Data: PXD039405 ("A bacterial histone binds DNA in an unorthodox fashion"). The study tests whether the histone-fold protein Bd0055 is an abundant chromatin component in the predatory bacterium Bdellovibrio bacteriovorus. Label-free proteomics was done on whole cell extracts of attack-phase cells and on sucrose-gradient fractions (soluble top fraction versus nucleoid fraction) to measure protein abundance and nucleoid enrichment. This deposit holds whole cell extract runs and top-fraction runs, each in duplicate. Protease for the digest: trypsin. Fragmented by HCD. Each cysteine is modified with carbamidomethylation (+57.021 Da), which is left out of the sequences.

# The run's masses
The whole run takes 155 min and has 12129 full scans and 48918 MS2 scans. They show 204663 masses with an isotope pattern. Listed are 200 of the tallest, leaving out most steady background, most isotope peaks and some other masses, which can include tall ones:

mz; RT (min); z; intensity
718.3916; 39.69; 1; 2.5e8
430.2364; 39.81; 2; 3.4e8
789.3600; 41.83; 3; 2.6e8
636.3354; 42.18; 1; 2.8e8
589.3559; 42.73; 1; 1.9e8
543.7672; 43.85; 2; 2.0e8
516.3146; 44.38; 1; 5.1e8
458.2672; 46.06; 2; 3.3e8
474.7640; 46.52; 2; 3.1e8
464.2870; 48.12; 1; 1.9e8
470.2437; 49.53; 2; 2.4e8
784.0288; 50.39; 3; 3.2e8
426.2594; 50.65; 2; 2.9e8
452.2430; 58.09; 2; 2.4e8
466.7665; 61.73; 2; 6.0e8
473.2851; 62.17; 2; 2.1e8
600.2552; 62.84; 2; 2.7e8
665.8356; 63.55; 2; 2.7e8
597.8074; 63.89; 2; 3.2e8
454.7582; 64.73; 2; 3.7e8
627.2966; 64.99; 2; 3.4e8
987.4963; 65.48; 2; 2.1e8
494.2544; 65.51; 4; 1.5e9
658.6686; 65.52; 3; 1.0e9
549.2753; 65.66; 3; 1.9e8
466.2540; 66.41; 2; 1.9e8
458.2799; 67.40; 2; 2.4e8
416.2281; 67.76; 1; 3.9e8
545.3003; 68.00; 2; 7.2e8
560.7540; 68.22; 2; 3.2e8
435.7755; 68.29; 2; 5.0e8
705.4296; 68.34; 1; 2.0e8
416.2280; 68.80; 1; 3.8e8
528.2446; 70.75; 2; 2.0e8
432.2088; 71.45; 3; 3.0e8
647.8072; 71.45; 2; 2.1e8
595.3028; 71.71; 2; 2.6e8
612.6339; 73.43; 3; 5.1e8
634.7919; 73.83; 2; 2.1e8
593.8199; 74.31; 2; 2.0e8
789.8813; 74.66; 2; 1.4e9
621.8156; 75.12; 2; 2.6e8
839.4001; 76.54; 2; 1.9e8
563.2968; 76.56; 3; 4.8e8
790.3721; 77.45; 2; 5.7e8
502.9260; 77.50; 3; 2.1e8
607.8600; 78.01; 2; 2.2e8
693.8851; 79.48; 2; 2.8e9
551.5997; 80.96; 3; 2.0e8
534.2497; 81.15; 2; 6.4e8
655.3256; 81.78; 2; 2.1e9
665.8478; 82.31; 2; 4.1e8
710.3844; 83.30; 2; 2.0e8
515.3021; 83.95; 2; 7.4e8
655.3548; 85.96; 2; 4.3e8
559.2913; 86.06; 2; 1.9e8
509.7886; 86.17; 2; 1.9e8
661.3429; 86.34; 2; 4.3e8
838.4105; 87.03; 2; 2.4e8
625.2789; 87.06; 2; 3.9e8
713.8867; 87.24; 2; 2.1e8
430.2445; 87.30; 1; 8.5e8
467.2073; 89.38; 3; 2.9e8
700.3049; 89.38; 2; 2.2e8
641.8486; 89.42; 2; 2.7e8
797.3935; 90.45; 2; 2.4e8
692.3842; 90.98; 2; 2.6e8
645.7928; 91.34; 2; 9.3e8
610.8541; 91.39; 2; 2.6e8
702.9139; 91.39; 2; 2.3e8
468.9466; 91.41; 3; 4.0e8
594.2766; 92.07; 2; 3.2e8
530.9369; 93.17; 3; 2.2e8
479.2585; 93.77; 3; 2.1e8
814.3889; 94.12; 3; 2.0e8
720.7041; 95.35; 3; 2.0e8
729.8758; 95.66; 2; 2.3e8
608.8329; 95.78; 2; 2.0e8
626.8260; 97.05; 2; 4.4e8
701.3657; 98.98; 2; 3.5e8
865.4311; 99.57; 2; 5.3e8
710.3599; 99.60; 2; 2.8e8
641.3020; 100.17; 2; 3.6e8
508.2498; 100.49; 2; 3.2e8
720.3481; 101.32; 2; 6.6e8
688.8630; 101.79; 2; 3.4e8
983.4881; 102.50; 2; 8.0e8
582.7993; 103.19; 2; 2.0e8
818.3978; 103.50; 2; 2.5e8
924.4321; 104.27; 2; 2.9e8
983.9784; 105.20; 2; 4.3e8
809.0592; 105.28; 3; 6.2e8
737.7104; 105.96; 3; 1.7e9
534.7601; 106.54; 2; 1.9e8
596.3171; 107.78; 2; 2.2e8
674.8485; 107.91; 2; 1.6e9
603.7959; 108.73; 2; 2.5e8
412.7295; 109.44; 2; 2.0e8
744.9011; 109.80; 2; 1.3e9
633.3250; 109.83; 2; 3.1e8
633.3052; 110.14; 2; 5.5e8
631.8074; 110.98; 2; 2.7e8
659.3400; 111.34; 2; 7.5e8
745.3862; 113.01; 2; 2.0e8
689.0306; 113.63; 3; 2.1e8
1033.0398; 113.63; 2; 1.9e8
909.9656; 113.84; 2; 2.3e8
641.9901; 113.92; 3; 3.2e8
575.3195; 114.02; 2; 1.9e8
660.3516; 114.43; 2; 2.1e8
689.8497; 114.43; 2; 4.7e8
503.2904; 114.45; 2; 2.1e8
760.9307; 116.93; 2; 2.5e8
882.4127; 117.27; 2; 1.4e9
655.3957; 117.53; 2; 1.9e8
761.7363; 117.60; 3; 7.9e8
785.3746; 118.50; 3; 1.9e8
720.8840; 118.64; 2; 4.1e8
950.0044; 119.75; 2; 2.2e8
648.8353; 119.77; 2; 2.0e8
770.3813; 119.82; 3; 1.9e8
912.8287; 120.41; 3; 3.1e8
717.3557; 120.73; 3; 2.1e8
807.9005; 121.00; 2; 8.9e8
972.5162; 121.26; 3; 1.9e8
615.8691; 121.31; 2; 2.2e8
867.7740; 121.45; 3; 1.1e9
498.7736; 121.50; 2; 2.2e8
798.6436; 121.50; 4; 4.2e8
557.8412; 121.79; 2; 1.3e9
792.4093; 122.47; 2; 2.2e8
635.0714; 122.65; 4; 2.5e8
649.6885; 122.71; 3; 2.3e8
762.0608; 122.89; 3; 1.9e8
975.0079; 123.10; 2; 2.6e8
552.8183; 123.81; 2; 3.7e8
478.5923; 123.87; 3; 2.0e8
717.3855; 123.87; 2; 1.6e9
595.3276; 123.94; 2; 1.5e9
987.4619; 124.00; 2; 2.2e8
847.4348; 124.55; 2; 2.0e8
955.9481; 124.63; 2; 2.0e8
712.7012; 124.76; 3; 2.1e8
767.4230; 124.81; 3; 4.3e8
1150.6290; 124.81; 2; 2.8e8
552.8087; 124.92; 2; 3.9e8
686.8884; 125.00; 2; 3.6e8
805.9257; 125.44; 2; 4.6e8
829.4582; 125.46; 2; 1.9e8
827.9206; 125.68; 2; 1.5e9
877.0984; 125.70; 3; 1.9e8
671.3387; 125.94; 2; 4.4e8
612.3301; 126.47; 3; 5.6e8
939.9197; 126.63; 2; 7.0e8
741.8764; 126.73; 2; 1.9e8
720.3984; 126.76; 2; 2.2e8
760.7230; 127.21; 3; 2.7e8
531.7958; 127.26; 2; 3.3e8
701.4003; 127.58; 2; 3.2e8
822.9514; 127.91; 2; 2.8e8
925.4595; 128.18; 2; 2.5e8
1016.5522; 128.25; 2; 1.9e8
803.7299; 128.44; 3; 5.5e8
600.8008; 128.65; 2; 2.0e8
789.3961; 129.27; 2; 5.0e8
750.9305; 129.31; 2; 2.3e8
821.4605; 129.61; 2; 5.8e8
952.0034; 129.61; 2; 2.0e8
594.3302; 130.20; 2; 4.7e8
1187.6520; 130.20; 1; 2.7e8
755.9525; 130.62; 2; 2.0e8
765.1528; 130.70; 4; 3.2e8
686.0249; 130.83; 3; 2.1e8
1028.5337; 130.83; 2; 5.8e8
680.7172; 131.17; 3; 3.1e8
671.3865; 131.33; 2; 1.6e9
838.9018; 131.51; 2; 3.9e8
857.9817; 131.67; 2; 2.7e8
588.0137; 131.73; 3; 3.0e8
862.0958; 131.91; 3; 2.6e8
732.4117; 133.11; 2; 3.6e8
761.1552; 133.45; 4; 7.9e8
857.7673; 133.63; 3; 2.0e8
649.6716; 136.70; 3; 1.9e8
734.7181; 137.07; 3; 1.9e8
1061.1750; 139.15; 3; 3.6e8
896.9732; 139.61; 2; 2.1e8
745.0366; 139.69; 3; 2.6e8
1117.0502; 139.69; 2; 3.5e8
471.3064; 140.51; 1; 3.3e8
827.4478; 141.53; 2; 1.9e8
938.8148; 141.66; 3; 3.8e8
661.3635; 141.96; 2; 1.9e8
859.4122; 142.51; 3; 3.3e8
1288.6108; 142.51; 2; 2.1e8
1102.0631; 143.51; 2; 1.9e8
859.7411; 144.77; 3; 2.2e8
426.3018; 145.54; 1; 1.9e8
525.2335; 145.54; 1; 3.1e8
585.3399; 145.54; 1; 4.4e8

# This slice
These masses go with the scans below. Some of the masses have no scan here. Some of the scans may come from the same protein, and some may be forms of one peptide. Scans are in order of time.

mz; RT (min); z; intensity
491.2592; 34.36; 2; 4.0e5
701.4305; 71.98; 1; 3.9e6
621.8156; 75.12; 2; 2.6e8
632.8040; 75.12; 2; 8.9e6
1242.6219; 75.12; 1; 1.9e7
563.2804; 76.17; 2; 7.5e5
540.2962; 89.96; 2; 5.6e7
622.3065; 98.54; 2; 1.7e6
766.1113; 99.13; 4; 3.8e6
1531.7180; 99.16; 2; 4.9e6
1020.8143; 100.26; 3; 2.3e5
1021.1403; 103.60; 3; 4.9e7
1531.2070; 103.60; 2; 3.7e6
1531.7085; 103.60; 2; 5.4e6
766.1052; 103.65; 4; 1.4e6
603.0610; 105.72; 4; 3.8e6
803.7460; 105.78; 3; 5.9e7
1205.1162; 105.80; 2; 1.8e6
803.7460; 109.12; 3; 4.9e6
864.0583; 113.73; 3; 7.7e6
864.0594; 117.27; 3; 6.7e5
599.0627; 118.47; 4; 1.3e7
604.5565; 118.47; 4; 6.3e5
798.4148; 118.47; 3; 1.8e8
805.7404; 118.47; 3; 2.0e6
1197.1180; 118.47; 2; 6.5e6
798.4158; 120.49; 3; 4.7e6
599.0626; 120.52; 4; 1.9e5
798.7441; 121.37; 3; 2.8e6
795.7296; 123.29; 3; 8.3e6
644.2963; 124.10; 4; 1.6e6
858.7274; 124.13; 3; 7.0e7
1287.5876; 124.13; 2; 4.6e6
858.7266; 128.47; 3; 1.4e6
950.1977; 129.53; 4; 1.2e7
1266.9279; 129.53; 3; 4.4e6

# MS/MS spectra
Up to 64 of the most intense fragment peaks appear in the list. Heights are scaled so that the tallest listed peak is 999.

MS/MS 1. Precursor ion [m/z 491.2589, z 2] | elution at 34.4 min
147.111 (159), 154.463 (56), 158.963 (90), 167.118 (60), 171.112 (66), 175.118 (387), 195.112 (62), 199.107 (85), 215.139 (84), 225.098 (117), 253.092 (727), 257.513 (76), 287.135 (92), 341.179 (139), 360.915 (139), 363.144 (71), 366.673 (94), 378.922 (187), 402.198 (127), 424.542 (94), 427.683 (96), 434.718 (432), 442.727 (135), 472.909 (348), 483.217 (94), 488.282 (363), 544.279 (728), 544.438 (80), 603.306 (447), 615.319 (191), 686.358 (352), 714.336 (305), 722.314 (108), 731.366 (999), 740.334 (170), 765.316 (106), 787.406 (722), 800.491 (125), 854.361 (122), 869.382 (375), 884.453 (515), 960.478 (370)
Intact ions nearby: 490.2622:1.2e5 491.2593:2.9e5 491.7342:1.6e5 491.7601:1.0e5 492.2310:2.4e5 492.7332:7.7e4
Candidates, best first:
* PPTAAPGNTR (confidence 99%)
Source protein: Fimbrial protein pilA (pilA, Q6MNG6)
Labelled peaks: 167.118 a2, 175.118 y1, 195.112 b2, 341.179 internal PTAA, 442.727 y9++, 544.279 y5, 615.319 y6, 686.358 y7, 787.406 y8, 884.453 y9

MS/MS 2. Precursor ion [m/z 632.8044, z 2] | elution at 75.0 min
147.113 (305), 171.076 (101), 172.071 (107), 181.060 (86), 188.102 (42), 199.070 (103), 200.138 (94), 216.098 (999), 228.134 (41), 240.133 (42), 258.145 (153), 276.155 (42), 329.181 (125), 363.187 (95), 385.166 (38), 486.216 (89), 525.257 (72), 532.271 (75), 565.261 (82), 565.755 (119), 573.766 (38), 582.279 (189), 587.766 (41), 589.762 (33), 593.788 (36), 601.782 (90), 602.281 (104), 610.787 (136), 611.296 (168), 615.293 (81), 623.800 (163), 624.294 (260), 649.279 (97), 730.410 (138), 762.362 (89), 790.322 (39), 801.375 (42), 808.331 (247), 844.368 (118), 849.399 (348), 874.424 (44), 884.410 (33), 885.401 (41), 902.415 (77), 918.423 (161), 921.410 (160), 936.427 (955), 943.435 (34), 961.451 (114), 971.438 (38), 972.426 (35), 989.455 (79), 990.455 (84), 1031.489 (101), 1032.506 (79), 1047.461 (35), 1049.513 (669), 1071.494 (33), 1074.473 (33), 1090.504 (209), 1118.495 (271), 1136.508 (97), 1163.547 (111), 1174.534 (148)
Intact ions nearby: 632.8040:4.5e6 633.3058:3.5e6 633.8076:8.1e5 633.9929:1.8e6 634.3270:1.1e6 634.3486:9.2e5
Candidates, best first: none found

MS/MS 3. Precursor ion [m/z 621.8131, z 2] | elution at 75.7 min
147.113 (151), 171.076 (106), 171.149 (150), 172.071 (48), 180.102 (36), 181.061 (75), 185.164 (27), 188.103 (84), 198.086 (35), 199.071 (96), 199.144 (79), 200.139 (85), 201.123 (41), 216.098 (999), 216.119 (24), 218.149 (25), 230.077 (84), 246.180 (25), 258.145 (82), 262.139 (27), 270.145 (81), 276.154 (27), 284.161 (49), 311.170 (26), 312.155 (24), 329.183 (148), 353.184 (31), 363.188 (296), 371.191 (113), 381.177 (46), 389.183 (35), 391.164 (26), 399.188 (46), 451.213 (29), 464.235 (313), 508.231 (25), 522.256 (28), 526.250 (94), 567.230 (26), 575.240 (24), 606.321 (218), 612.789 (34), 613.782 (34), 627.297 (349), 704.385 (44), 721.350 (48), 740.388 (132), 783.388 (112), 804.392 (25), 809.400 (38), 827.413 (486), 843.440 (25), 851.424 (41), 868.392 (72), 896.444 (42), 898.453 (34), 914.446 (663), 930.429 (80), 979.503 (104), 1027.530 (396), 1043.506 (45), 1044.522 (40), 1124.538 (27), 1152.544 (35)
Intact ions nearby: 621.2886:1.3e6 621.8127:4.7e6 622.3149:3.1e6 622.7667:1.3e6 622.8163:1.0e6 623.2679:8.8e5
Candidates, best first:
* TNLSSLYTSEK (confidence 99%)
Source protein: Fimbrial protein pilA (pilA, Q6MNG6)
Labelled peaks: 147.113 y1, 188.103 a2, 198.086 b2-H2O, 199.071 b2-NH3, 201.123 internal LS, 216.098 b2, 258.145 y2-H2O, 276.154 y2, 311.170 b3-H2O, 312.155 b3-NH3, 329.183 b3, 363.188 y3, 399.188 b4-NH3, 464.235 y4, 627.297 y5, 740.388 y6, 809.400 y7-H2O, 827.413 y7, 896.444 y8-H2O, 914.446 y8, 1027.530 y9, 1124.538 y10-NH3

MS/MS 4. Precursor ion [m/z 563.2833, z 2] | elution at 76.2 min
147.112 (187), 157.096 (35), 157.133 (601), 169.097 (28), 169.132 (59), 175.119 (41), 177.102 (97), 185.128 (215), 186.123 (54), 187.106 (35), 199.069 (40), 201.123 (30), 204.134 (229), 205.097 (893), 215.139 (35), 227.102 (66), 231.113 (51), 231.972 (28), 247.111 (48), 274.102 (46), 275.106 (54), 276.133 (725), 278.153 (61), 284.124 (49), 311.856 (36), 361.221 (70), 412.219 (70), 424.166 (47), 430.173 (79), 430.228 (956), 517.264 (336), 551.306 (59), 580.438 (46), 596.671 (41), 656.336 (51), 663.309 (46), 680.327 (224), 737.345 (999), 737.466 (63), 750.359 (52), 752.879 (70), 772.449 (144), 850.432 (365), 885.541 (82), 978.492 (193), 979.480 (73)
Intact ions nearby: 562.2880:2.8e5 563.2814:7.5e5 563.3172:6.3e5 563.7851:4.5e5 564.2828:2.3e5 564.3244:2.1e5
Candidates, best first:
* FGAIGYSPEGK (confidence 99%)
Source protein: Fimbrial protein pilA (pilA, Q6MNG6)
Labelled peaks: 147.112 y1, 157.133 internal AI-CO, 177.102 a2, 185.128 internal AI, 186.123 y2-H2O, 187.106 y2-NH3, 204.134 y2, 205.097 b2, 227.102 internal PE, 276.133 b3, 284.124 internal PEG, 412.219 y4-H2O, 430.228 y4, 517.264 y5, 680.327 y6, 737.345 y7, 850.432 y8, 978.492 y10

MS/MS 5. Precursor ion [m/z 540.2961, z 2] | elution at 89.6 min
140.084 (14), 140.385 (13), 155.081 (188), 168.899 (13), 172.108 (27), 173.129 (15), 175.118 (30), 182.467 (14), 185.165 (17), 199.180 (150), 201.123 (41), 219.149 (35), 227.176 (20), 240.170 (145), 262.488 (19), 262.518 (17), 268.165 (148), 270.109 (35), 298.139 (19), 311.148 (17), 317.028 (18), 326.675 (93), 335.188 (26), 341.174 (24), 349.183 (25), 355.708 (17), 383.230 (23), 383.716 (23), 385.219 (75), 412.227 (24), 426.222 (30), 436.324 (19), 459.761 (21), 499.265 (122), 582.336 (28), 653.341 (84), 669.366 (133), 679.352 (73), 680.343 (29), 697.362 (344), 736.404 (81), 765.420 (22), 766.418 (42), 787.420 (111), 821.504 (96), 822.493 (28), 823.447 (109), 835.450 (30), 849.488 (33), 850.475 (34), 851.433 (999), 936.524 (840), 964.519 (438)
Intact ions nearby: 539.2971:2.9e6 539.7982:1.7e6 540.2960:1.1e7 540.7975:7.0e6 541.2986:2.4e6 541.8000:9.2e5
Candidates, best first:
* DLRNPTPGIP (confidence 99%)
Source protein: Fimbrial protein pilA (pilA, Q6MNG6)
Labelled peaks: 155.081 internal PG, 201.123 a2, 268.165 y3-H2O, 349.183 b6++, 383.230 y4, 385.219 b3, 426.222 b8++, 499.265 b4, 669.366 a6, 679.352 b6-H2O, 680.343 b6-NH3, 697.362 b6, 851.433 b8, 936.524 a9, 964.519 b9

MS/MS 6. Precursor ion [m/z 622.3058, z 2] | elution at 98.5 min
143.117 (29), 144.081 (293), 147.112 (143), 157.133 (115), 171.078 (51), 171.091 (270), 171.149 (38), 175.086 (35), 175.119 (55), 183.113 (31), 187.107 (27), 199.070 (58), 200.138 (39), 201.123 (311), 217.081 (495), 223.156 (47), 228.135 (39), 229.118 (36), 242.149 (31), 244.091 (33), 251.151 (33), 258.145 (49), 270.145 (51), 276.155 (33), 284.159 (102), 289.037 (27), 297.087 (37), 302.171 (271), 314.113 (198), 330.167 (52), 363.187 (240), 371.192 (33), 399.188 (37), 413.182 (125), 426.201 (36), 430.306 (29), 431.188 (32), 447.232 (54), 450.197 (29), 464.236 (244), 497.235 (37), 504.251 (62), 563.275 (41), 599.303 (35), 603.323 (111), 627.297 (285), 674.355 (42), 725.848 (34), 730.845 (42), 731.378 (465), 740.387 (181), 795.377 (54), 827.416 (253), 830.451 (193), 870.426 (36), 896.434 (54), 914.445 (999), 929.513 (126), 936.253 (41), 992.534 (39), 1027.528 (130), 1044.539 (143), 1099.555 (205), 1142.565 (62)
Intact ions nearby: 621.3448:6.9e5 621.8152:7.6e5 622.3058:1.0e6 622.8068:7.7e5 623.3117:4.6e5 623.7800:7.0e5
Against scan 3, the neutral mass is about 0.99 Da heavier. Recurring here: scan 3's y2, y3, y4, y5, y6, y7, y8 and y9. Shifted by that mass: scan 3's b2 to 217.081, b3 to 330.167.
Candidates, best first:
* TN(deam)LSSLYTSEK (confidence 99%)
Source protein: Fimbrial protein pilA (pilA, Q6MNG6)
Labelled peaks: 147.112 y1, 183.113 internal LS-H2O, 199.070 b2-H2O, 201.123 internal LS, 217.081 b2, 229.118 internal N(deam)L, 258.145 y2-H2O, 276.155 y2, 302.171 a3, 330.167 b3, 363.187 y3, 399.188 b4-H2O, 464.236 y4, 563.275 y10-NH3++, 599.303 b6-H2O, 627.297 y5, 740.387 y6, 827.416 y7, 896.434 y8-H2O, 914.445 y8, 1027.528 y9, 1142.565 y10

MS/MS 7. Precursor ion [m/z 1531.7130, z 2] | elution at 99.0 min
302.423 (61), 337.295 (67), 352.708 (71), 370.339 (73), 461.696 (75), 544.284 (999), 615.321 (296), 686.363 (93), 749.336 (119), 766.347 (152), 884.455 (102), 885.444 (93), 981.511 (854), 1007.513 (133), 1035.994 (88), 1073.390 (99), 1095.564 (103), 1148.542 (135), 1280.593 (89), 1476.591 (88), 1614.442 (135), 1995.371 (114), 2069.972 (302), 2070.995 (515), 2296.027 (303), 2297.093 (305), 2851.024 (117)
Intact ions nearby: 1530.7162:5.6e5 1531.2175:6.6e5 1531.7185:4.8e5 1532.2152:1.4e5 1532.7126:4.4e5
Candidates, best first:
* YNVGFNAPGAPEAGATN(deam)GYNNPPTAAPGNTR picked at isotope +1 (confidence 60%)
* YNVGFNAPGAPEAGATNGYN(deam)NPPTAAPGNTR picked at isotope +1 (confidence 20%)
Source protein: Fimbrial protein pilA (pilA, Q6MNG6)
Labelled peaks (top candidate): 544.284 y5, 615.321 y6, 686.363 y7, 749.336 b7-NH3, 766.347 b7, 884.455 y9, 981.511 y10, 1035.994 y21++, 1095.564 y11, 1148.542 y24++, 2296.027 y24

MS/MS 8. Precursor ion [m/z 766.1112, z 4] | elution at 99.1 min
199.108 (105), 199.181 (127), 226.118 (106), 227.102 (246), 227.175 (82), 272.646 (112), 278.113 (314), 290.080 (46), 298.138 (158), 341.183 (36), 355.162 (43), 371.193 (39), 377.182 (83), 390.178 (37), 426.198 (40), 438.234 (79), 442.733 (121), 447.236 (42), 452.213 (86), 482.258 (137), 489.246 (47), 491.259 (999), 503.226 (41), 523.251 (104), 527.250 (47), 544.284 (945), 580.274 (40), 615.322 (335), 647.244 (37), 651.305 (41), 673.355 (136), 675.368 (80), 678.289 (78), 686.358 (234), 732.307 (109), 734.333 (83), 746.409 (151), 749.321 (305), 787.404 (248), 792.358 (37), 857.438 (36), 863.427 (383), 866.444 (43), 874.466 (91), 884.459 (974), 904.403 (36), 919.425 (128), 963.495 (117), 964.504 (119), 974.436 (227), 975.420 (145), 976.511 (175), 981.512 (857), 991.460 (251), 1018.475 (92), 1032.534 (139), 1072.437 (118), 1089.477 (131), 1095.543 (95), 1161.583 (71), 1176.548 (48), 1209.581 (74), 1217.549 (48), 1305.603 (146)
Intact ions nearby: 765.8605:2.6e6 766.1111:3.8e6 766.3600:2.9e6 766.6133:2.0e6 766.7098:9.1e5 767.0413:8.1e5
Candidates, best first:
* YNVGFNAPGAPEAGATNGYNNPPTAAPGNTR picked at isotope +1 (confidence 85%)
* YNVGFNAPGAPEAGATN(deam)GYNNPPTAAPGNTR (confidence 5%)
Source protein: Fimbrial protein pilA (pilA, Q6MNG6)
Labelled peaks (top candidate): 199.108 internal PT, 226.118 internal APG, 227.102 internal PE, 272.646 y5++, 278.113 b2, 298.138 internal APE, 341.183 internal PTAA, 355.162 internal GAPE, 377.182 b3, 390.178 internal GFNA, 426.198 internal PEAGA, 438.234 internal PPTAA, 442.733 y9++, 452.213 internal PGAPE, 482.258 y10-H2O++, 491.259 y10++, 523.251 internal PGAPEA, 544.284 y5, 615.322 y6, 678.289 b6-NH3, 686.358 y7, 749.321 b7-NH3, 787.404 y8, 866.444 y9-H2O, 884.459 y9, 963.495 y10-H2O, 964.504 y10-H2O M+1, 974.436 b10-NH3, 981.512 y10, 991.460 b10, 1217.549 b12, 1305.603 y27-NH3++

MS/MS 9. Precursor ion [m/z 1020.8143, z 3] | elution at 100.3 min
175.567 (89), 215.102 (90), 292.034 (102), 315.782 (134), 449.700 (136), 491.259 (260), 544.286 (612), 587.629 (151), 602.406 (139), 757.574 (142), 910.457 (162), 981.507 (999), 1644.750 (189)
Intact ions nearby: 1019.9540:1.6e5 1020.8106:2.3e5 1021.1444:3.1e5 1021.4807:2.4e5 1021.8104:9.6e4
Candidates, best first:
* YNVGFNAPGAPEAGATNGYNNPPTAAPGNTR (confidence 60%)
Source protein: Fimbrial protein pilA (pilA, Q6MNG6), if the peptide is right
Labelled peaks: 491.259 y10++, 544.286 y5, 981.507 y10, 1644.750 y16

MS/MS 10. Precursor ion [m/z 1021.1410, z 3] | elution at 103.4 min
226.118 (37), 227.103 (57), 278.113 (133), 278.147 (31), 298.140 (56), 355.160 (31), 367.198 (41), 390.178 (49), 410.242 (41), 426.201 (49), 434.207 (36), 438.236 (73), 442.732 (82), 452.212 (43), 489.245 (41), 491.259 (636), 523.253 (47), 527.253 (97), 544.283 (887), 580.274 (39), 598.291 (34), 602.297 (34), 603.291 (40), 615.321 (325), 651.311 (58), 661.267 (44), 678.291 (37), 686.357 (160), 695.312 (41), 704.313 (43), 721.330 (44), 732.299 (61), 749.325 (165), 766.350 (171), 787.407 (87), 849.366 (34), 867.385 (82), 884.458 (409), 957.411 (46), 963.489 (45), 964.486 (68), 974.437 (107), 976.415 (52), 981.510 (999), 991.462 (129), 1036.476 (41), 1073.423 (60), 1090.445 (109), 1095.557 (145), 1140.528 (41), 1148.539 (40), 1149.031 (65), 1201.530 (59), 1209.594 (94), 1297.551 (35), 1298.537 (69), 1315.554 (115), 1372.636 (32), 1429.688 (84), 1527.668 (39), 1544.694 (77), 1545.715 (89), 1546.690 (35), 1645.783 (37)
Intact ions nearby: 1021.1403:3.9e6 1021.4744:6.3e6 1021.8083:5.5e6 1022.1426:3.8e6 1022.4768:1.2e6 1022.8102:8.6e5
Compared with scan 1, this peptide measures about 2079.90 Da heavier. The peaks in common include that scan's y5, y6, y7, y8, y9 and y9++.
Candidates, best first:
* YNVGFNAPGAPEAGATN(deam)GYNNPPTAAPGNTR (confidence 98%)
Source protein: Fimbrial protein pilA (pilA, Q6MNG6)
Labelled peaks: 226.118 internal APG, 227.103 internal PE, 278.113 b2, 298.140 internal APE, 355.160 internal GAPE, 367.198 internal PPTA, 390.178 internal GFNA, 426.201 internal PEAGA, 434.207 b4, 438.236 internal PPTAA, 442.732 y9++, 452.212 internal PGAPE, 491.259 y10++, 523.253 internal PGAPEA, 527.253 y5-NH3, 544.283 y5, 598.291 y6-NH3, 615.321 y6, 678.291 b6-NH3, 686.357 y7, 695.312 b6, 749.325 b7-NH3, 766.350 b7, 787.407 y8, 884.458 y9, 963.489 y10-H2O, 964.486 y10-NH3, 974.437 b10-NH3, 981.510 y10, 991.462 b10, 1095.557 y11, 1148.539 y24++, 1149.031 y24++ M+1, 1209.594 y12, 1429.688 y14, 1527.668 y15-NH3, 1544.694 y15

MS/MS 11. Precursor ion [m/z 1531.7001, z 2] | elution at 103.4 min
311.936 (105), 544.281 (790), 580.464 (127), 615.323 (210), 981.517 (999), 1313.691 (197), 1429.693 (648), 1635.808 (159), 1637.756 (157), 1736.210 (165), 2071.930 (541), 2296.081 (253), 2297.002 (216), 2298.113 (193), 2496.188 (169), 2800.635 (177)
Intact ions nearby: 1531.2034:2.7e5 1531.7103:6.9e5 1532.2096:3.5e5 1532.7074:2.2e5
Candidates, best first:
* YNVGFNAPGAPEAGATN(deam)GYNNPPTAAPGNTR picked at isotope +1 (confidence 60%)
Source protein: Fimbrial protein pilA (pilA, Q6MNG6), if the peptide is right
Labelled peaks: 544.281 y5, 615.323 y6, 981.517 y10, 1429.693 y14, 2296.081 y24

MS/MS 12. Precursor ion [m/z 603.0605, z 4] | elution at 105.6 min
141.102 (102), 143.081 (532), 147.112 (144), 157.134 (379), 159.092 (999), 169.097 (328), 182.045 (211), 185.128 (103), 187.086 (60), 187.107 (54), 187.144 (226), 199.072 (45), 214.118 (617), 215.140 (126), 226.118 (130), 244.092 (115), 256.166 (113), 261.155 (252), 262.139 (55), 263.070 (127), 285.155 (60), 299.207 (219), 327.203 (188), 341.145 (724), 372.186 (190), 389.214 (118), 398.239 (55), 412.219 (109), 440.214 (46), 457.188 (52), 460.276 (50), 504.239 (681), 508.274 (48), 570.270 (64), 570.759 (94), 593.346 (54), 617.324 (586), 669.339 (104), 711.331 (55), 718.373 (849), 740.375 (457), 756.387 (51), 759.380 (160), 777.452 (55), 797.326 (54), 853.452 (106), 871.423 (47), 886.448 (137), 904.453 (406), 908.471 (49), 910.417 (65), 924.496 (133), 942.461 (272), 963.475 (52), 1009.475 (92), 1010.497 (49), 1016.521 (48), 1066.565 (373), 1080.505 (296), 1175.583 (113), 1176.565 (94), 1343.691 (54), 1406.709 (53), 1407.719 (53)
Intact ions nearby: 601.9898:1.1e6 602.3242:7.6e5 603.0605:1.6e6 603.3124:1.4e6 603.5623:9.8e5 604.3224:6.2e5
Candidates, best first:
* AAAIAVIHTAM(ox)PAGDVWTIDQNK (confidence 99%)
Source protein: Fimbrial protein pilA (pilA, Q6MNG6)
Labelled peaks: 141.102 internal PA-CO, 143.081 b2, 147.112 y1, 157.134 internal AI-CO, 159.092 Imm-W, 169.097 internal PA, 185.128 internal AI, 187.144 internal TI-CO, 214.118 b3, 215.140 internal TI, 226.118 internal PAG, 244.092 internal DQ, 256.166 internal AAI, 261.155 y2, 299.207 a4, 327.203 b4, 341.145 internal PAGD, 372.186 y3-NH3, 389.214 y3, 398.239 b5, 440.214 internal PAGDV, 457.188 internal HTAM(ox), 460.276 b10++, 504.239 y4, 617.324 y5, 718.373 y6, 756.387 y21+++, 886.448 y7-H2O, 904.453 y7, 1066.565 b11, 1406.709 b15, 1407.719 b15 M+1

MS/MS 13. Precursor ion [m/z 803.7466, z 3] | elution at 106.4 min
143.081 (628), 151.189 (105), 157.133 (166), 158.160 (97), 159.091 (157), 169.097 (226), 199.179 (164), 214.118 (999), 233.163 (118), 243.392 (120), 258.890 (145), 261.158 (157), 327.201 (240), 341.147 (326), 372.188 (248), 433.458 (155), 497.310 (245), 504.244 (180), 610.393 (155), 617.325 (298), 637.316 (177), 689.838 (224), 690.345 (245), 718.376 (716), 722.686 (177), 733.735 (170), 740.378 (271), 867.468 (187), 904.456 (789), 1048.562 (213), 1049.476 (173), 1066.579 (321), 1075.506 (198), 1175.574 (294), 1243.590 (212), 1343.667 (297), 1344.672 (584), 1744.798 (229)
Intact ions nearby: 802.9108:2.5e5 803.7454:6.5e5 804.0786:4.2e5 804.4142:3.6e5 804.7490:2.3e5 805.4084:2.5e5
The same neutral mass as scan 12, at another charge. The peaks in common include that scan's b3, b4, b11, y2, y4, y5, y6 and y7.
Candidates, best first:
* AAAIAVIHTAM(ox)PAGDVWTIDQNK (confidence 99%)
Source protein: Fimbrial protein pilA (pilA, Q6MNG6)
Labelled peaks: 143.081 b2, 159.091 Imm-W, 169.097 internal PA, 214.118 b3, 261.158 y2, 327.201 b4, 341.147 internal PAGD, 372.188 y3-NH3, 497.310 b6, 504.244 y4, 610.393 b7, 617.325 y5, 718.376 y6, 904.456 y7, 1048.562 b11-H2O, 1066.579 b11, 1175.574 y10, 1343.667 y12

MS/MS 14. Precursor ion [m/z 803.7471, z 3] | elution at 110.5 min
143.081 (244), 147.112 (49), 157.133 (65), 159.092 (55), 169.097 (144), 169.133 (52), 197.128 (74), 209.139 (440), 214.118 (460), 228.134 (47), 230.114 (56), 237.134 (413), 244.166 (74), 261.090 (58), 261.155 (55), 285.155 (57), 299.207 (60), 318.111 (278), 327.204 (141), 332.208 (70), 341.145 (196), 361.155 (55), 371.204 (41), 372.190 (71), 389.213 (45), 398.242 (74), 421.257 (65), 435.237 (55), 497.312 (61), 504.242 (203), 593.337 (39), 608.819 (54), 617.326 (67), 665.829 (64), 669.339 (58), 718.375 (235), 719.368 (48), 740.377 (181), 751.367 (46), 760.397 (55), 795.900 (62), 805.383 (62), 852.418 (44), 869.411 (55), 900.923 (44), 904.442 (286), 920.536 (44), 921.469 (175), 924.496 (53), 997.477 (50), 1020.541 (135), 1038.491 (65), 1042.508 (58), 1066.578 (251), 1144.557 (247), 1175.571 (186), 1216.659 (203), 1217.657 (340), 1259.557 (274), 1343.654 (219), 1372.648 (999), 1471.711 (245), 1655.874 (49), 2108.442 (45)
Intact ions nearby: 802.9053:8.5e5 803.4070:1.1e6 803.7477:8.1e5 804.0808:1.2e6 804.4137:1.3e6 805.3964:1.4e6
The same precursor as scan 13, but 4 min later. Shared peaks include that scan's b11, y2, y4, y5, y6, y7, y10 and y12.
Candidates, best first:
* AAAIAVIHTAM(ox)PAGDVWTIDQNK (confidence 99%)
Source protein: Fimbrial protein pilA (pilA, Q6MNG6)
Labelled peaks: 143.081 b2, 147.112 y1, 159.092 Imm-W, 214.118 b3, 261.155 y2, 299.207 a4, 327.204 b4, 341.145 internal PAGD, 371.204 y3-H2O, 372.190 y3-NH3, 389.213 y3, 398.242 b5, 421.257 internal AVIH, 497.312 b6, 504.242 y4, 608.819 b13-H2O++, 617.326 y5, 718.375 y6, 904.442 y7, 997.477 y18-H2O++, 1066.578 b11, 1175.571 y10, 1216.659 b13-H2O, 1343.654 y12

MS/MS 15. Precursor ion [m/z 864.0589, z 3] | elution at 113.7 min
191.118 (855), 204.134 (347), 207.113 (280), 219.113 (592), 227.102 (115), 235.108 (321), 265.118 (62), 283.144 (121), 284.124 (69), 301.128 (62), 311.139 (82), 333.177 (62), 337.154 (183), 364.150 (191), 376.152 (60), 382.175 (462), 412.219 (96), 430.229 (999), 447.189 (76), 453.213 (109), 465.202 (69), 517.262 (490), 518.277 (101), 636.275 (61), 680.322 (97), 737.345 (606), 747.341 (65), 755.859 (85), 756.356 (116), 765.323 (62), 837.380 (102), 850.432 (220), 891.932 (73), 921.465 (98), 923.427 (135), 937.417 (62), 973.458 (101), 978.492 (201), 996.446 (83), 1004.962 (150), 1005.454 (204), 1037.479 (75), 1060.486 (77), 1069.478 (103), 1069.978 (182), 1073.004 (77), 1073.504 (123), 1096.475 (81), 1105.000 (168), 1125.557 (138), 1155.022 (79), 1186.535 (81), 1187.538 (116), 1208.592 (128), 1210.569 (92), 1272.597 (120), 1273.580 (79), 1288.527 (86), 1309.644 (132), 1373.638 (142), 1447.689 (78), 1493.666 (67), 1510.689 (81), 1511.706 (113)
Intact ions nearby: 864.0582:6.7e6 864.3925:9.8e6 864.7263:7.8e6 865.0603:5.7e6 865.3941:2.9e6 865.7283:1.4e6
Compared with scan 4, this peptide measures about 1464.60 Da heavier. Recurring here: that scan's y2, y4, y5, y6, y7, y8 and y10.
Candidates, best first:
* AFYAEYTAYHTM(ox)FGAIGYSPEGK (confidence 99%)
Source protein: Fimbrial protein pilA (pilA, Q6MNG6)
Labelled peaks: 191.118 a2, 204.134 y2, 207.113 internal YA-CO, 219.113 b2, 227.102 internal PE, 235.108 internal YA, 265.118 internal YT, 283.144 internal FY-CO, 284.124 internal PEG, 301.128 internal YH, 311.139 internal FY, 333.177 y3, 364.150 internal YAE, 382.175 b3, 412.219 y4-H2O, 430.229 y4, 453.213 b4, 517.262 y5, 680.322 y6, 737.345 y7, 747.341 y14-NH3++, 755.859 y14++, 756.356 y14++ M+1, 837.380 y15++, 850.432 y8, 921.465 y9, 923.427 y17++, 978.492 y10, 996.446 y18-NH3++, 1004.962 y18++, 1037.479 y19-CH4SO++, 1060.486 y19-H2O++, 1069.478 y19++, 1069.978 y19++ M+1, 1073.004 y20-CH4SO++, 1073.504 y20-CH4SO++ M+1, 1096.475 y20-NH3++, 1105.000 y20++, 1125.557 y11, 1186.535 y21++, 1208.592 y12-CH4SO, 1272.597 y12, 1309.644 y13-CH4SO, 1373.638 y13, 1493.666 y14-NH3, 1510.689 y14, 1511.706 y14 M+1

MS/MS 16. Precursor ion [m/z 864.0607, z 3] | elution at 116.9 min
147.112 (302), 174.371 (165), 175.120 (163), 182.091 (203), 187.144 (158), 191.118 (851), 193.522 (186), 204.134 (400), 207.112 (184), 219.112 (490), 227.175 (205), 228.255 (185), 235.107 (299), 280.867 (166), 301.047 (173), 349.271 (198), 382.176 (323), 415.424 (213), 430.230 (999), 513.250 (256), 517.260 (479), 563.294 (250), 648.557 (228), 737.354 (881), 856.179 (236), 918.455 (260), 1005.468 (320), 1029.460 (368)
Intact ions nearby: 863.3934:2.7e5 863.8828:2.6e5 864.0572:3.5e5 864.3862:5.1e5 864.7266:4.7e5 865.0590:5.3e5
Same precursor as scan 15, but 3 min later. The peaks in common include scan 15's b2, b3, y2, y4, y5 and y7.
Candidates, best first:
* AFYAEYTAYHTM(ox)FGAIGYSPEGK (confidence 90%)
Source protein: Fimbrial protein pilA (pilA, Q6MNG6)
Labelled peaks: 147.112 y1, 191.118 a2, 204.134 y2, 207.112 internal YA-CO, 219.112 b2, 235.107 internal YA, 382.176 b3, 430.230 y4, 517.260 y5, 737.354 y7

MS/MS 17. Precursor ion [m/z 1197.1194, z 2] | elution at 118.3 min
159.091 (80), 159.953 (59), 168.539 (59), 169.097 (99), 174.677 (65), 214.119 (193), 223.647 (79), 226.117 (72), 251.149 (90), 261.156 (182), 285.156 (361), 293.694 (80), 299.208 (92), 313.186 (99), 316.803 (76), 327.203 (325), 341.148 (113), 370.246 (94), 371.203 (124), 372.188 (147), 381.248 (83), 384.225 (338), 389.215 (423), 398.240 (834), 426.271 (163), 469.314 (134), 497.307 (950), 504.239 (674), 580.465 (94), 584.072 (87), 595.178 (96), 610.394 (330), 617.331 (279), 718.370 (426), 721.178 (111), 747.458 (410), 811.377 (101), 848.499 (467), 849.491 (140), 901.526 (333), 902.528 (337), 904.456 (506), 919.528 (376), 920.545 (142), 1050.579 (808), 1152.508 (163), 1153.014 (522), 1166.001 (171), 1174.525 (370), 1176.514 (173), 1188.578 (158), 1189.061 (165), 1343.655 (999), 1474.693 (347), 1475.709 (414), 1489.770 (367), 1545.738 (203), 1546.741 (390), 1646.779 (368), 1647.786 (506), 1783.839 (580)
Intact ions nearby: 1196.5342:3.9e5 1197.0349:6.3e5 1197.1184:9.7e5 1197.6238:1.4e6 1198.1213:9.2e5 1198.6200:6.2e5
Against scan 12, this peptide measures about 15.99 Da lighter. Recurring here: that scan's b4, b5, y2, y3, y4, y5, y6 and y7. Shifted by that mass: scan 12's b11 to 1050.579.
Candidates, best first:
* AAAIAVIHTAMPAGDVWTIDQNK (confidence 99%)
Source protein: Fimbrial protein pilA (pilA, Q6MNG6)
Labelled peaks: 159.091 Imm-W, 169.097 internal PA, 214.119 b3, 226.117 internal PAG, 251.149 internal IH, 261.156 y2, 299.208 a4, 327.203 b4, 341.148 internal PAGD, 370.246 a5, 371.203 y3-H2O, 372.188 y3-NH3, 389.215 y3, 398.240 b5, 469.314 a6, 497.307 b6, 504.239 y4, 610.394 b7, 617.331 y5, 718.370 y6, 747.458 b8, 848.499 b9, 901.526 b10-H2O, 902.528 b10-H2O M+1, 904.456 y7, 919.528 b10, 1050.579 b11, 1343.655 y12, 1474.693 y13, 1475.709 y13 M+1, 1489.770 b16, 1545.738 y14, 1646.779 y15, 1647.786 y15 M+1, 1783.839 y16

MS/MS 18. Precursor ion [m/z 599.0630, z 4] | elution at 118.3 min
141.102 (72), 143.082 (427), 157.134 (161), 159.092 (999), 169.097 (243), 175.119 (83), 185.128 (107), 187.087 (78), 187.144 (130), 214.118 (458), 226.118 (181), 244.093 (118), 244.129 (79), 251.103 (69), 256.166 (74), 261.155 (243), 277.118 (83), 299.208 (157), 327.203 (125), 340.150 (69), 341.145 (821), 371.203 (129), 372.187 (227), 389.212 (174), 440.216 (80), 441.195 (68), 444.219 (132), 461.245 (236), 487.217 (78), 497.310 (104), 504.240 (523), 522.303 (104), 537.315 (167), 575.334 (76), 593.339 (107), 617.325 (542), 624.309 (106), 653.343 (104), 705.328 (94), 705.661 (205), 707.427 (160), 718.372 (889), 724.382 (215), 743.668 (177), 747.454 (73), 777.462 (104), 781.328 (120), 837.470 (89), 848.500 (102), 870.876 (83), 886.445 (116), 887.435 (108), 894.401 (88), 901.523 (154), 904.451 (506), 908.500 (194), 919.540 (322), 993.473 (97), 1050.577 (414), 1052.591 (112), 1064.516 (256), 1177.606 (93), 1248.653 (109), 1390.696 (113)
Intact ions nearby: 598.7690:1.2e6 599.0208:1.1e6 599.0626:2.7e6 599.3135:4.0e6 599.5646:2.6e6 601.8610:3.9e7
The same neutral mass as scan 17, at another charge and at about the same time. Recurring here: that scan's b10, b11, y2, y3, y4, y5, y6 and y7.
Candidates, best first:
* AAAIAVIHTAMPAGDVWTIDQNK (confidence 99%)
Source protein: Fimbrial protein pilA (pilA, Q6MNG6)
Labelled peaks: 141.102 internal PA-CO, 143.082 b2, 157.134 internal AI-CO, 159.092 Imm-W, 169.097 internal PA, 185.128 internal AI, 214.118 b3, 226.118 internal PAG, 244.093 internal DQ, 244.129 y2-NH3, 256.166 internal AAI, 261.155 y2, 299.208 a4, 327.203 b4, 341.145 internal PAGD, 371.203 y3-H2O, 372.187 y3-NH3, 389.212 y3, 440.216 internal PAGDV, 441.195 internal HTAM, 444.219 y7-NH3++, 487.217 y4-NH3, 497.310 b6, 504.240 y4, 617.325 y5, 718.372 y6, 747.454 b8, 848.500 b9, 886.445 y7-H2O, 887.435 y7-NH3, 901.523 b10-H2O, 904.451 y7, 919.540 b10, 1050.577 b11

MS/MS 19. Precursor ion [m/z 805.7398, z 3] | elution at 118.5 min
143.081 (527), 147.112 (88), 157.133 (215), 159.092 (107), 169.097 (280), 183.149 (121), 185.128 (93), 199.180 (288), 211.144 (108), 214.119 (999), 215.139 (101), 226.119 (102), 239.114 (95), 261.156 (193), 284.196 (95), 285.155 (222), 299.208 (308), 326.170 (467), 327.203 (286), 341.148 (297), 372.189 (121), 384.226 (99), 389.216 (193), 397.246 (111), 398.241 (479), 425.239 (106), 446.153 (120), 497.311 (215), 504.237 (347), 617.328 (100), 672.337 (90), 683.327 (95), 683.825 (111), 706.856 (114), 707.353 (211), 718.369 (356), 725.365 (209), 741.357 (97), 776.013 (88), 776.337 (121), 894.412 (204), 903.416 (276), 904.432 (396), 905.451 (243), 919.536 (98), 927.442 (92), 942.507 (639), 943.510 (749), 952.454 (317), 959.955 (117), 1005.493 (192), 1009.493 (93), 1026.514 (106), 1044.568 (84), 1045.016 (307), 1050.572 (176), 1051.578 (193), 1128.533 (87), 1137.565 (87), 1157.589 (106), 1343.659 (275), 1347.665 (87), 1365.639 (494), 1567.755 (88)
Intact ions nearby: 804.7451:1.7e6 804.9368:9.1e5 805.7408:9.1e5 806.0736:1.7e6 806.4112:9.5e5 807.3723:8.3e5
Against scan 17, this peptide measures about 21.97 Da heavier. Recurring here: that scan's b6, b10, b11, y2, y3, y4, y5 and y6. Moved by the same mass: that scan's y12 to 1365.639.
Candidates, best first:
* AAAIAVIHTAMPAGDVWTIDQNK plus a sodium ion in place of a proton (+21.982 Da), site not determined (confidence 90%)
Source protein: Fimbrial protein pilA (pilA, Q6MNG6)
Labelled peaks: 143.081 b2, 147.112 y1, 157.133 internal AI-CO, 159.092 Imm-W, 169.097 internal PA, 185.128 internal AI, 214.119 b3, 215.139 internal TI, 226.119 internal PAG, 239.114 internal HT, 261.156 y2, 284.196 internal IAV, 299.208 a4, 327.203 b4, 372.189 y3-NH3, 389.216 y3, 398.241 b5, 497.311 b6, 504.237 y4, 617.328 y5, 683.327 y12++, 683.825 y12++ M+1, 706.856 b15++, 718.369 y6, 894.412 y16-H2O++, 903.416 y16++, 919.536 b10, 959.955 y17++, 1009.493 y18++, 1045.016 y19++, 1050.572 b11, 1051.578 b11 M+1, 1365.639 y12

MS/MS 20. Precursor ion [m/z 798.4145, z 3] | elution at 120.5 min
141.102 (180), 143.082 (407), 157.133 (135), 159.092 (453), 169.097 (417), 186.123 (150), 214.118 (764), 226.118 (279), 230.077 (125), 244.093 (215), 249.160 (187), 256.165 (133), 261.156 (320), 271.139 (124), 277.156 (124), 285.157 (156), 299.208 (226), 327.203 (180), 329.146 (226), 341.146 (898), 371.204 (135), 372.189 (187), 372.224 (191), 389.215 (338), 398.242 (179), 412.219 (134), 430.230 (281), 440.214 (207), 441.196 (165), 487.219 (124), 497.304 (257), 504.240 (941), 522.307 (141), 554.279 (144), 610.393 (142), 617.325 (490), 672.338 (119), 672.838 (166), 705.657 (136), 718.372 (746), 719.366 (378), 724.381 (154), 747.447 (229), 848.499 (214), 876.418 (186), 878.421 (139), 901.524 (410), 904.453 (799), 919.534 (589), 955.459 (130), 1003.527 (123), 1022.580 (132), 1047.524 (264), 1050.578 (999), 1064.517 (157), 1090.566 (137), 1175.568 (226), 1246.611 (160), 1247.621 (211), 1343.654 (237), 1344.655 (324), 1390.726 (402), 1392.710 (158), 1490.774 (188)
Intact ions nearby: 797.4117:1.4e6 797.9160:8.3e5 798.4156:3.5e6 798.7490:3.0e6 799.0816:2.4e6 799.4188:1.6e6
The same neutral mass as scan 18, in a different charge state, but 2 min later. Shared peaks include that scan's b10, b11, y2, y3, y4, y5, y6 and y7.
Candidates, best first:
* AAAIAVIHTAMPAGDVWTIDQNK (confidence 99%)
Source protein: Fimbrial protein pilA (pilA, Q6MNG6)
Labelled peaks: 141.102 internal PA-CO, 143.082 b2, 159.092 Imm-W, 169.097 internal PA, 186.123 a3, 214.118 b3, 226.118 internal PAG, 244.093 internal DQ, 256.165 internal AAI, 261.156 y2, 299.208 a4, 327.203 b4, 341.146 internal PAGD, 371.204 y3-H2O, 372.189 y3-NH3, 389.215 y3, 398.242 b5, 440.214 internal PAGDV, 487.219 y4-NH3, 497.304 b6, 504.240 y4, 610.393 b7, 617.325 y5, 672.338 y12++, 672.838 y12++ M+1, 718.372 y6, 747.447 b8, 848.499 b9, 901.524 b10-H2O, 904.453 y7, 919.534 b10, 1003.527 y8, 1022.580 a11, 1050.578 b11, 1090.566 y20++, 1175.568 y10, 1246.611 y11, 1247.621 y11 M+1, 1343.654 y12, 1344.655 y12 M+1, 1390.726 b15

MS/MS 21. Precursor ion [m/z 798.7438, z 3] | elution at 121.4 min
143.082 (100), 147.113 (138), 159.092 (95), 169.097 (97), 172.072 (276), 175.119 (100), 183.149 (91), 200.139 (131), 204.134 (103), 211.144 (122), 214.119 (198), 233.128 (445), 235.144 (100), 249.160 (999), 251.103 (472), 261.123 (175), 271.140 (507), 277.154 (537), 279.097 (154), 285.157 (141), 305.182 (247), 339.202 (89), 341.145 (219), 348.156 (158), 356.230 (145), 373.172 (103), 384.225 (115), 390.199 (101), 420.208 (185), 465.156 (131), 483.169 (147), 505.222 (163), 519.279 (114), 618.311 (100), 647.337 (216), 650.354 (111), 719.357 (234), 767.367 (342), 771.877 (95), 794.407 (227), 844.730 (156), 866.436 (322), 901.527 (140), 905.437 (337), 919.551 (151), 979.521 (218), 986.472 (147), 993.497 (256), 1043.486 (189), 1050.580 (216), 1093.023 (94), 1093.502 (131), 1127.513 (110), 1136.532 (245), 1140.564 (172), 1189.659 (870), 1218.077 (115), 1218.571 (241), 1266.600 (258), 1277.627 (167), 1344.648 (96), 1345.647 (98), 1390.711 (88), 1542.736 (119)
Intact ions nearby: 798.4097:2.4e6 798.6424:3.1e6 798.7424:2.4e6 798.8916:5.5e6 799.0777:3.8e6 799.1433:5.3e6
Against scan 17, the neutral mass is about 0.99 Da heavier. Recurring here: that scan's b3 and b11. Moved by the same mass: that scan's y3 to 390.199, y4 to 505.222, y5 to 618.311, y6 to 719.357, y7 to 905.437.
Candidates, best first:
* AAAIAVIHTAMPAGDVWTIDQN(deam)K (confidence 95%)
Source protein: Fimbrial protein pilA (pilA, Q6MNG6)
Labelled peaks: 143.082 b2, 147.113 y1, 159.092 Imm-W, 214.119 b3, 373.172 y3-NH3, 390.199 y3, 505.222 y4, 618.311 y5, 719.357 y6, 901.527 b10-H2O, 905.437 y7, 1050.580 b11, 1344.648 y12, 1345.647 y12 M+1, 1390.711 b15

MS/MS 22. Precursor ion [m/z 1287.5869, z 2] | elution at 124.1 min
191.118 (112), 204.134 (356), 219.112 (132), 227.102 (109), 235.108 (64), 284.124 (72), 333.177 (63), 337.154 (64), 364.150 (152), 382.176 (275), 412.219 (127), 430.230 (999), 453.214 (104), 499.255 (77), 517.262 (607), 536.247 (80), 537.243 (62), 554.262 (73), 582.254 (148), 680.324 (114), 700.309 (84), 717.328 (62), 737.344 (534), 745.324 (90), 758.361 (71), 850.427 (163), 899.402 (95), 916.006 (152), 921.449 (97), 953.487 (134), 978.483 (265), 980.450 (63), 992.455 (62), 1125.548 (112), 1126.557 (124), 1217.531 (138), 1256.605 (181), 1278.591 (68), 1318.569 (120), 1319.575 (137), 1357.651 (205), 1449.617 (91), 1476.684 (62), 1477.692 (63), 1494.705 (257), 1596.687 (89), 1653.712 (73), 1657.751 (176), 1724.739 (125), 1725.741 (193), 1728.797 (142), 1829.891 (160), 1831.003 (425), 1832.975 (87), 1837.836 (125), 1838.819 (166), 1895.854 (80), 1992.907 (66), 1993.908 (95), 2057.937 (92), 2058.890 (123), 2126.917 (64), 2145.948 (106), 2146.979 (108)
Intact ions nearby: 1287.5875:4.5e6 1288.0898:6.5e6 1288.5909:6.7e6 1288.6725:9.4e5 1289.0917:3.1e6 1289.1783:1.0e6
Relative to scan 15, the neutral mass is about 16.00 Da lighter. Recurring here: scan 15's y3, y4, y5, y6, y7, y8, y10 and y11. Moved by the same mass: scan 15's y12 to 1256.605, y13 to 1357.651, y14 to 1494.705.
Candidates, best first:
* AFYAEYTAYHTMFGAIGYSPEGK (confidence 99%)
Source protein: Fimbrial protein pilA (pilA, Q6MNG6)
Labelled peaks: 191.118 a2, 204.134 y2, 219.112 b2, 227.102 internal PE, 235.108 internal YA, 284.124 internal PEG, 333.177 y3, 364.150 internal YAE, 382.176 b3, 412.219 y4-H2O, 430.230 y4, 453.214 b4, 499.255 y5-H2O, 517.262 y5, 554.262 a5, 582.254 b5, 680.324 y6, 717.328 a6, 737.344 y7, 745.324 b6, 850.427 y8, 899.402 b8-H2O, 978.483 y10, 1125.548 y11, 1126.557 y11 M+1, 1217.531 b10, 1256.605 y12, 1278.591 p-H2O++, 1318.569 b11, 1319.575 b11 M+1, 1357.651 y13, 1449.617 b12, 1476.684 y14-H2O, 1477.692 y14-NH3, 1494.705 y14, 1596.687 b13, 1653.712 b14, 1657.751 y15, 1724.739 b15, 1725.741 b15 M+1, 1728.797 y16, 1837.836 b16, 1992.907 y18, 1993.908 y18 M+1, 2057.937 b18, 2126.917 b19-H2O

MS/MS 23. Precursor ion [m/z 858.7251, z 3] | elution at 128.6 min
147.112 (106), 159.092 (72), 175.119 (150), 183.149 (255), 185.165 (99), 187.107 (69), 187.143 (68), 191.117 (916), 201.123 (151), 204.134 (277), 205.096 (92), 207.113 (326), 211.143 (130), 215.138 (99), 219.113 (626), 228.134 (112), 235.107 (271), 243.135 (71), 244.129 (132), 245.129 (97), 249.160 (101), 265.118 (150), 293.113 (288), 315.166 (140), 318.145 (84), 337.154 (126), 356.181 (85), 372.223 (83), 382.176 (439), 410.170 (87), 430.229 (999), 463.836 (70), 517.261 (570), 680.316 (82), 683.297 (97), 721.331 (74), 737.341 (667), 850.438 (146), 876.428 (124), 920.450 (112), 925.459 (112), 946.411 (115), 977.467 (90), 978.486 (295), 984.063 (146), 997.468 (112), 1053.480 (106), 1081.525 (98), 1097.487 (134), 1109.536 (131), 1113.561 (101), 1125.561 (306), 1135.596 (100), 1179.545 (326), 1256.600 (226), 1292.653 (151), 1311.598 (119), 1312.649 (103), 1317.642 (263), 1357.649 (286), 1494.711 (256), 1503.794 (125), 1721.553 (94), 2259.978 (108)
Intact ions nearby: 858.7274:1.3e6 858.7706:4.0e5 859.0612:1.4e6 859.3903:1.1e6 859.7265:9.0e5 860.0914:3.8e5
Same neutral mass as scan 22, at another charge, but 5 min later. The peaks in common include that scan's y6, y7, y8, y10, y11, y12, y13 and y14.
Candidates, best first:
* AFYAEYTAYHTMFGAIGYSPEGK (confidence 99%)
Source protein: Fimbrial protein pilA (pilA, Q6MNG6)
Labelled peaks: 147.112 y1, 187.107 y2-NH3, 191.117 a2, 204.134 y2, 205.096 internal FG, 207.113 internal YA-CO, 219.113 b2, 235.107 internal YA, 265.118 internal YT, 293.113 internal EY, 315.166 y3-H2O, 382.176 b3, 430.229 y4, 517.261 y5, 680.316 y6, 737.341 y7, 850.438 y8, 978.486 y10, 1125.561 y11, 1256.600 y12, 1357.649 y13, 1494.711 y14

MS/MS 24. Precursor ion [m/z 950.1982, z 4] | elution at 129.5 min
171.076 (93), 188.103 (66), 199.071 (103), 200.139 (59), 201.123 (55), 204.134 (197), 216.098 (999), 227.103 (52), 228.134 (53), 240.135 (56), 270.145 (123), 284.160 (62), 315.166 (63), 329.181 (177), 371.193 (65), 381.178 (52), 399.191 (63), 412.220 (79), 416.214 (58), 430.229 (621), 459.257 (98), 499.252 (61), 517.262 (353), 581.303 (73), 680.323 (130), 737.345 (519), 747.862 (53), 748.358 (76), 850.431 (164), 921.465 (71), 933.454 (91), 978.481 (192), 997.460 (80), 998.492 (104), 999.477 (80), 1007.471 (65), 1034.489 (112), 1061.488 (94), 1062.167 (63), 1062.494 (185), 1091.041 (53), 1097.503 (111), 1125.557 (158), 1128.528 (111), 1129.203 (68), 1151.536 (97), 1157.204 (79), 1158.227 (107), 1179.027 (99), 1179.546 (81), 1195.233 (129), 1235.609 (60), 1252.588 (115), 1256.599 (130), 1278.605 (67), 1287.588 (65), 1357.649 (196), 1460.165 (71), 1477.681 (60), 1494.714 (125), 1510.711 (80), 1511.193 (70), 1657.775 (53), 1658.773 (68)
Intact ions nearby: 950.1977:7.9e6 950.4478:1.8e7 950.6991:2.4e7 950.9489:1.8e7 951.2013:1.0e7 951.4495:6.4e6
Relative to scan 22, the neutral mass is about 1223.60 Da heavier. The peaks in common include scan 22's y7, y8, y10, y11, y12, y13, y14 and y15.
Candidates, best first:
* TNLSSLYTSEKAFYAEYTAYHTMFGAIGYSPEGK (confidence 99%)
Source protein: Fimbrial protein pilA (pilA, Q6MNG6)
Labelled peaks: 188.103 a2, 199.071 b2-NH3, 200.139 internal KA, 201.123 internal LS, 204.134 y2, 216.098 b2, 227.103 internal PE, 228.134 internal NL, 315.166 y3-H2O, 329.181 b3, 399.191 b4-NH3, 412.220 y4-H2O, 416.214 b4, 430.229 y4, 499.252 y5-H2O, 517.262 y5, 680.323 y6, 737.345 y7, 747.862 y14++, 748.358 y14++ M+1, 850.431 y8, 921.465 y9, 978.481 y10, 1061.488 y19++, 1062.494 b19-NH3++, 1125.557 y11, 1157.204 y31+++, 1256.599 y12, 1287.588 y23++, 1357.649 y13, 1477.681 y14-NH3, 1494.714 y14, 1657.775 y15, 1658.773 y15 M+1

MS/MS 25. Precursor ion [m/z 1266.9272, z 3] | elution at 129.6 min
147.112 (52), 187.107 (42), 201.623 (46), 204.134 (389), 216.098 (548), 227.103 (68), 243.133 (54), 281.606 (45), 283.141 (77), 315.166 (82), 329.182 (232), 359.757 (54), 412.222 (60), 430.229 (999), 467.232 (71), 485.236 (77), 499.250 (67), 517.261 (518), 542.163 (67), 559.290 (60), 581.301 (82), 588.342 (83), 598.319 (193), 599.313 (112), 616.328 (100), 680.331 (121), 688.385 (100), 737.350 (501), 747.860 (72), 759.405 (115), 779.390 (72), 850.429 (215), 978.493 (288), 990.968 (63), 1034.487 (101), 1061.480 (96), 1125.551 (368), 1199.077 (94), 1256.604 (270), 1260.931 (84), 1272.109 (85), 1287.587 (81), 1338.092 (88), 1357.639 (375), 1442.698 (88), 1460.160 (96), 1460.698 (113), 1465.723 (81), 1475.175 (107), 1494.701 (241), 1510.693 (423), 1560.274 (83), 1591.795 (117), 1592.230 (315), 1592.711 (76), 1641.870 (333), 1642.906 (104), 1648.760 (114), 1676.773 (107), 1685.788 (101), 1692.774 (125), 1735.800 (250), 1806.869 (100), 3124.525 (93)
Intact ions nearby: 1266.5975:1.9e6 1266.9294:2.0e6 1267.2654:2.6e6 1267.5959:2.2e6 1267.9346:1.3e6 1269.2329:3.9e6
Candidates, best first:
* TNLSSLYTSEKAFYAEYTAYHTMFGAIGYSPEGK picked at isotope +1 (confidence 99%)
Source protein: Fimbrial protein pilA (pilA, Q6MNG6)
Labelled peaks: 147.112 y1, 187.107 y2-NH3, 204.134 y2, 216.098 b2, 227.103 internal PE, 315.166 y3-H2O, 329.182 b3, 412.222 y4-H2O, 430.229 y4, 485.236 b5-H2O, 499.250 y5-H2O, 517.261 y5, 598.319 b6-H2O, 599.313 b6-NH3, 616.328 b6, 680.331 y6, 737.350 y7, 747.860 y14++, 779.390 b7, 850.429 y8, 978.493 y10, 1061.480 y19++, 1125.551 y11, 1256.604 y12, 1260.931 p-NH3+++, 1287.587 y23++, 1357.639 y13, 1442.698 b13, 1494.701 y14

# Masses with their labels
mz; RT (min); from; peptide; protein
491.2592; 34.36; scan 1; PPTAAPGNTR; pilA
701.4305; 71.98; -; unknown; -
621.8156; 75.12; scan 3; TNLSSLYTSEK; pilA
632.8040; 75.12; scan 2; unknown; -
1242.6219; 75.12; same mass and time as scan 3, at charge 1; TNLSSLYTSEK; pilA
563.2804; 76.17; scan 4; FGAIGYSPEGK; pilA
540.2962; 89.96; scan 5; DLRNPTPGIP; pilA
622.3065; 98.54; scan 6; TN(deam)LSSLYTSEK; pilA
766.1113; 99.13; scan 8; YNVGFNAPGAPEAGATNGYNNPPTAAPGNTR picked at isotope +1; pilA
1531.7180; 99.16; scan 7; YNVGFNAPGAPEAGATN(deam)GYNNPPTAAPGNTR picked at isotope +1 (uncertain); pilA
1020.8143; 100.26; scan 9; YNVGFNAPGAPEAGATNGYNNPPTAAPGNTR (uncertain); pilA, if the peptide is right
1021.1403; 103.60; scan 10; YNVGFNAPGAPEAGATN(deam)GYNNPPTAAPGNTR; pilA
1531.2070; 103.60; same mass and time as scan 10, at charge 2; YNVGFNAPGAPEAGATN(deam)GYNNPPTAAPGNTR; pilA
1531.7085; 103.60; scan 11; YNVGFNAPGAPEAGATN(deam)GYNNPPTAAPGNTR picked at isotope +1 (uncertain); pilA, if the peptide is right
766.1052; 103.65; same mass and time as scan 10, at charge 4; YNVGFNAPGAPEAGATN(deam)GYNNPPTAAPGNTR; pilA
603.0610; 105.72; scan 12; AAAIAVIHTAM(ox)PAGDVWTIDQNK; pilA
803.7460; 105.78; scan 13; AAAIAVIHTAM(ox)PAGDVWTIDQNK; pilA
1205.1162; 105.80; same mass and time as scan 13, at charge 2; AAAIAVIHTAM(ox)PAGDVWTIDQNK; pilA
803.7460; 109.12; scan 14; AAAIAVIHTAM(ox)PAGDVWTIDQNK; pilA
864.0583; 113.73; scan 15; AFYAEYTAYHTM(ox)FGAIGYSPEGK; pilA
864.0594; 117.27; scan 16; AFYAEYTAYHTM(ox)FGAIGYSPEGK; pilA
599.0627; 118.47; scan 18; AAAIAVIHTAMPAGDVWTIDQNK; pilA
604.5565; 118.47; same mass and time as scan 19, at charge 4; AAAIAVIHTAMPAGDVWTIDQNK and a sodium ion in place of a proton (+21.982 Da), position not fixed by the fragments; pilA
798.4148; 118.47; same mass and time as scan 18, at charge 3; AAAIAVIHTAMPAGDVWTIDQNK; pilA
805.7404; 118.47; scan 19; AAAIAVIHTAMPAGDVWTIDQNK plus a sodium ion in place of a proton (+21.982 Da), site not determined; pilA
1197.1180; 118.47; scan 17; AAAIAVIHTAMPAGDVWTIDQNK; pilA
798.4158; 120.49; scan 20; AAAIAVIHTAMPAGDVWTIDQNK; pilA
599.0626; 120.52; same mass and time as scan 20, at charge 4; AAAIAVIHTAMPAGDVWTIDQNK; pilA
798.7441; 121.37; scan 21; AAAIAVIHTAMPAGDVWTIDQN(deam)K; pilA
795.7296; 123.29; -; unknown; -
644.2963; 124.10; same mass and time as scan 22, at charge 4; AFYAEYTAYHTMFGAIGYSPEGK; pilA
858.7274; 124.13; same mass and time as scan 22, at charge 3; AFYAEYTAYHTMFGAIGYSPEGK; pilA
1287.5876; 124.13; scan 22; AFYAEYTAYHTMFGAIGYSPEGK; pilA
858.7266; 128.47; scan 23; AFYAEYTAYHTMFGAIGYSPEGK; pilA
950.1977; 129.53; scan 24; TNLSSLYTSEKAFYAEYTAYHTMFGAIGYSPEGK; pilA
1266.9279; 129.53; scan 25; TNLSSLYTSEKAFYAEYTAYHTMFGAIGYSPEGK picked at isotope +1; pilA

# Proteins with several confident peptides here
- Scans 1, 3, 4, 5, 6, 7, 8, 10, 12, 13, 14, 15, 16, 17, 18, 19, 20, 21, 22, 23, 24 and 25: 8 peptides of Fimbrial protein pilA (pilA, Q6MNG6). These scans cover residues 49-82, 85-115 and 158-190 of its 190 residues. Scans 9 and 11 may belong here too.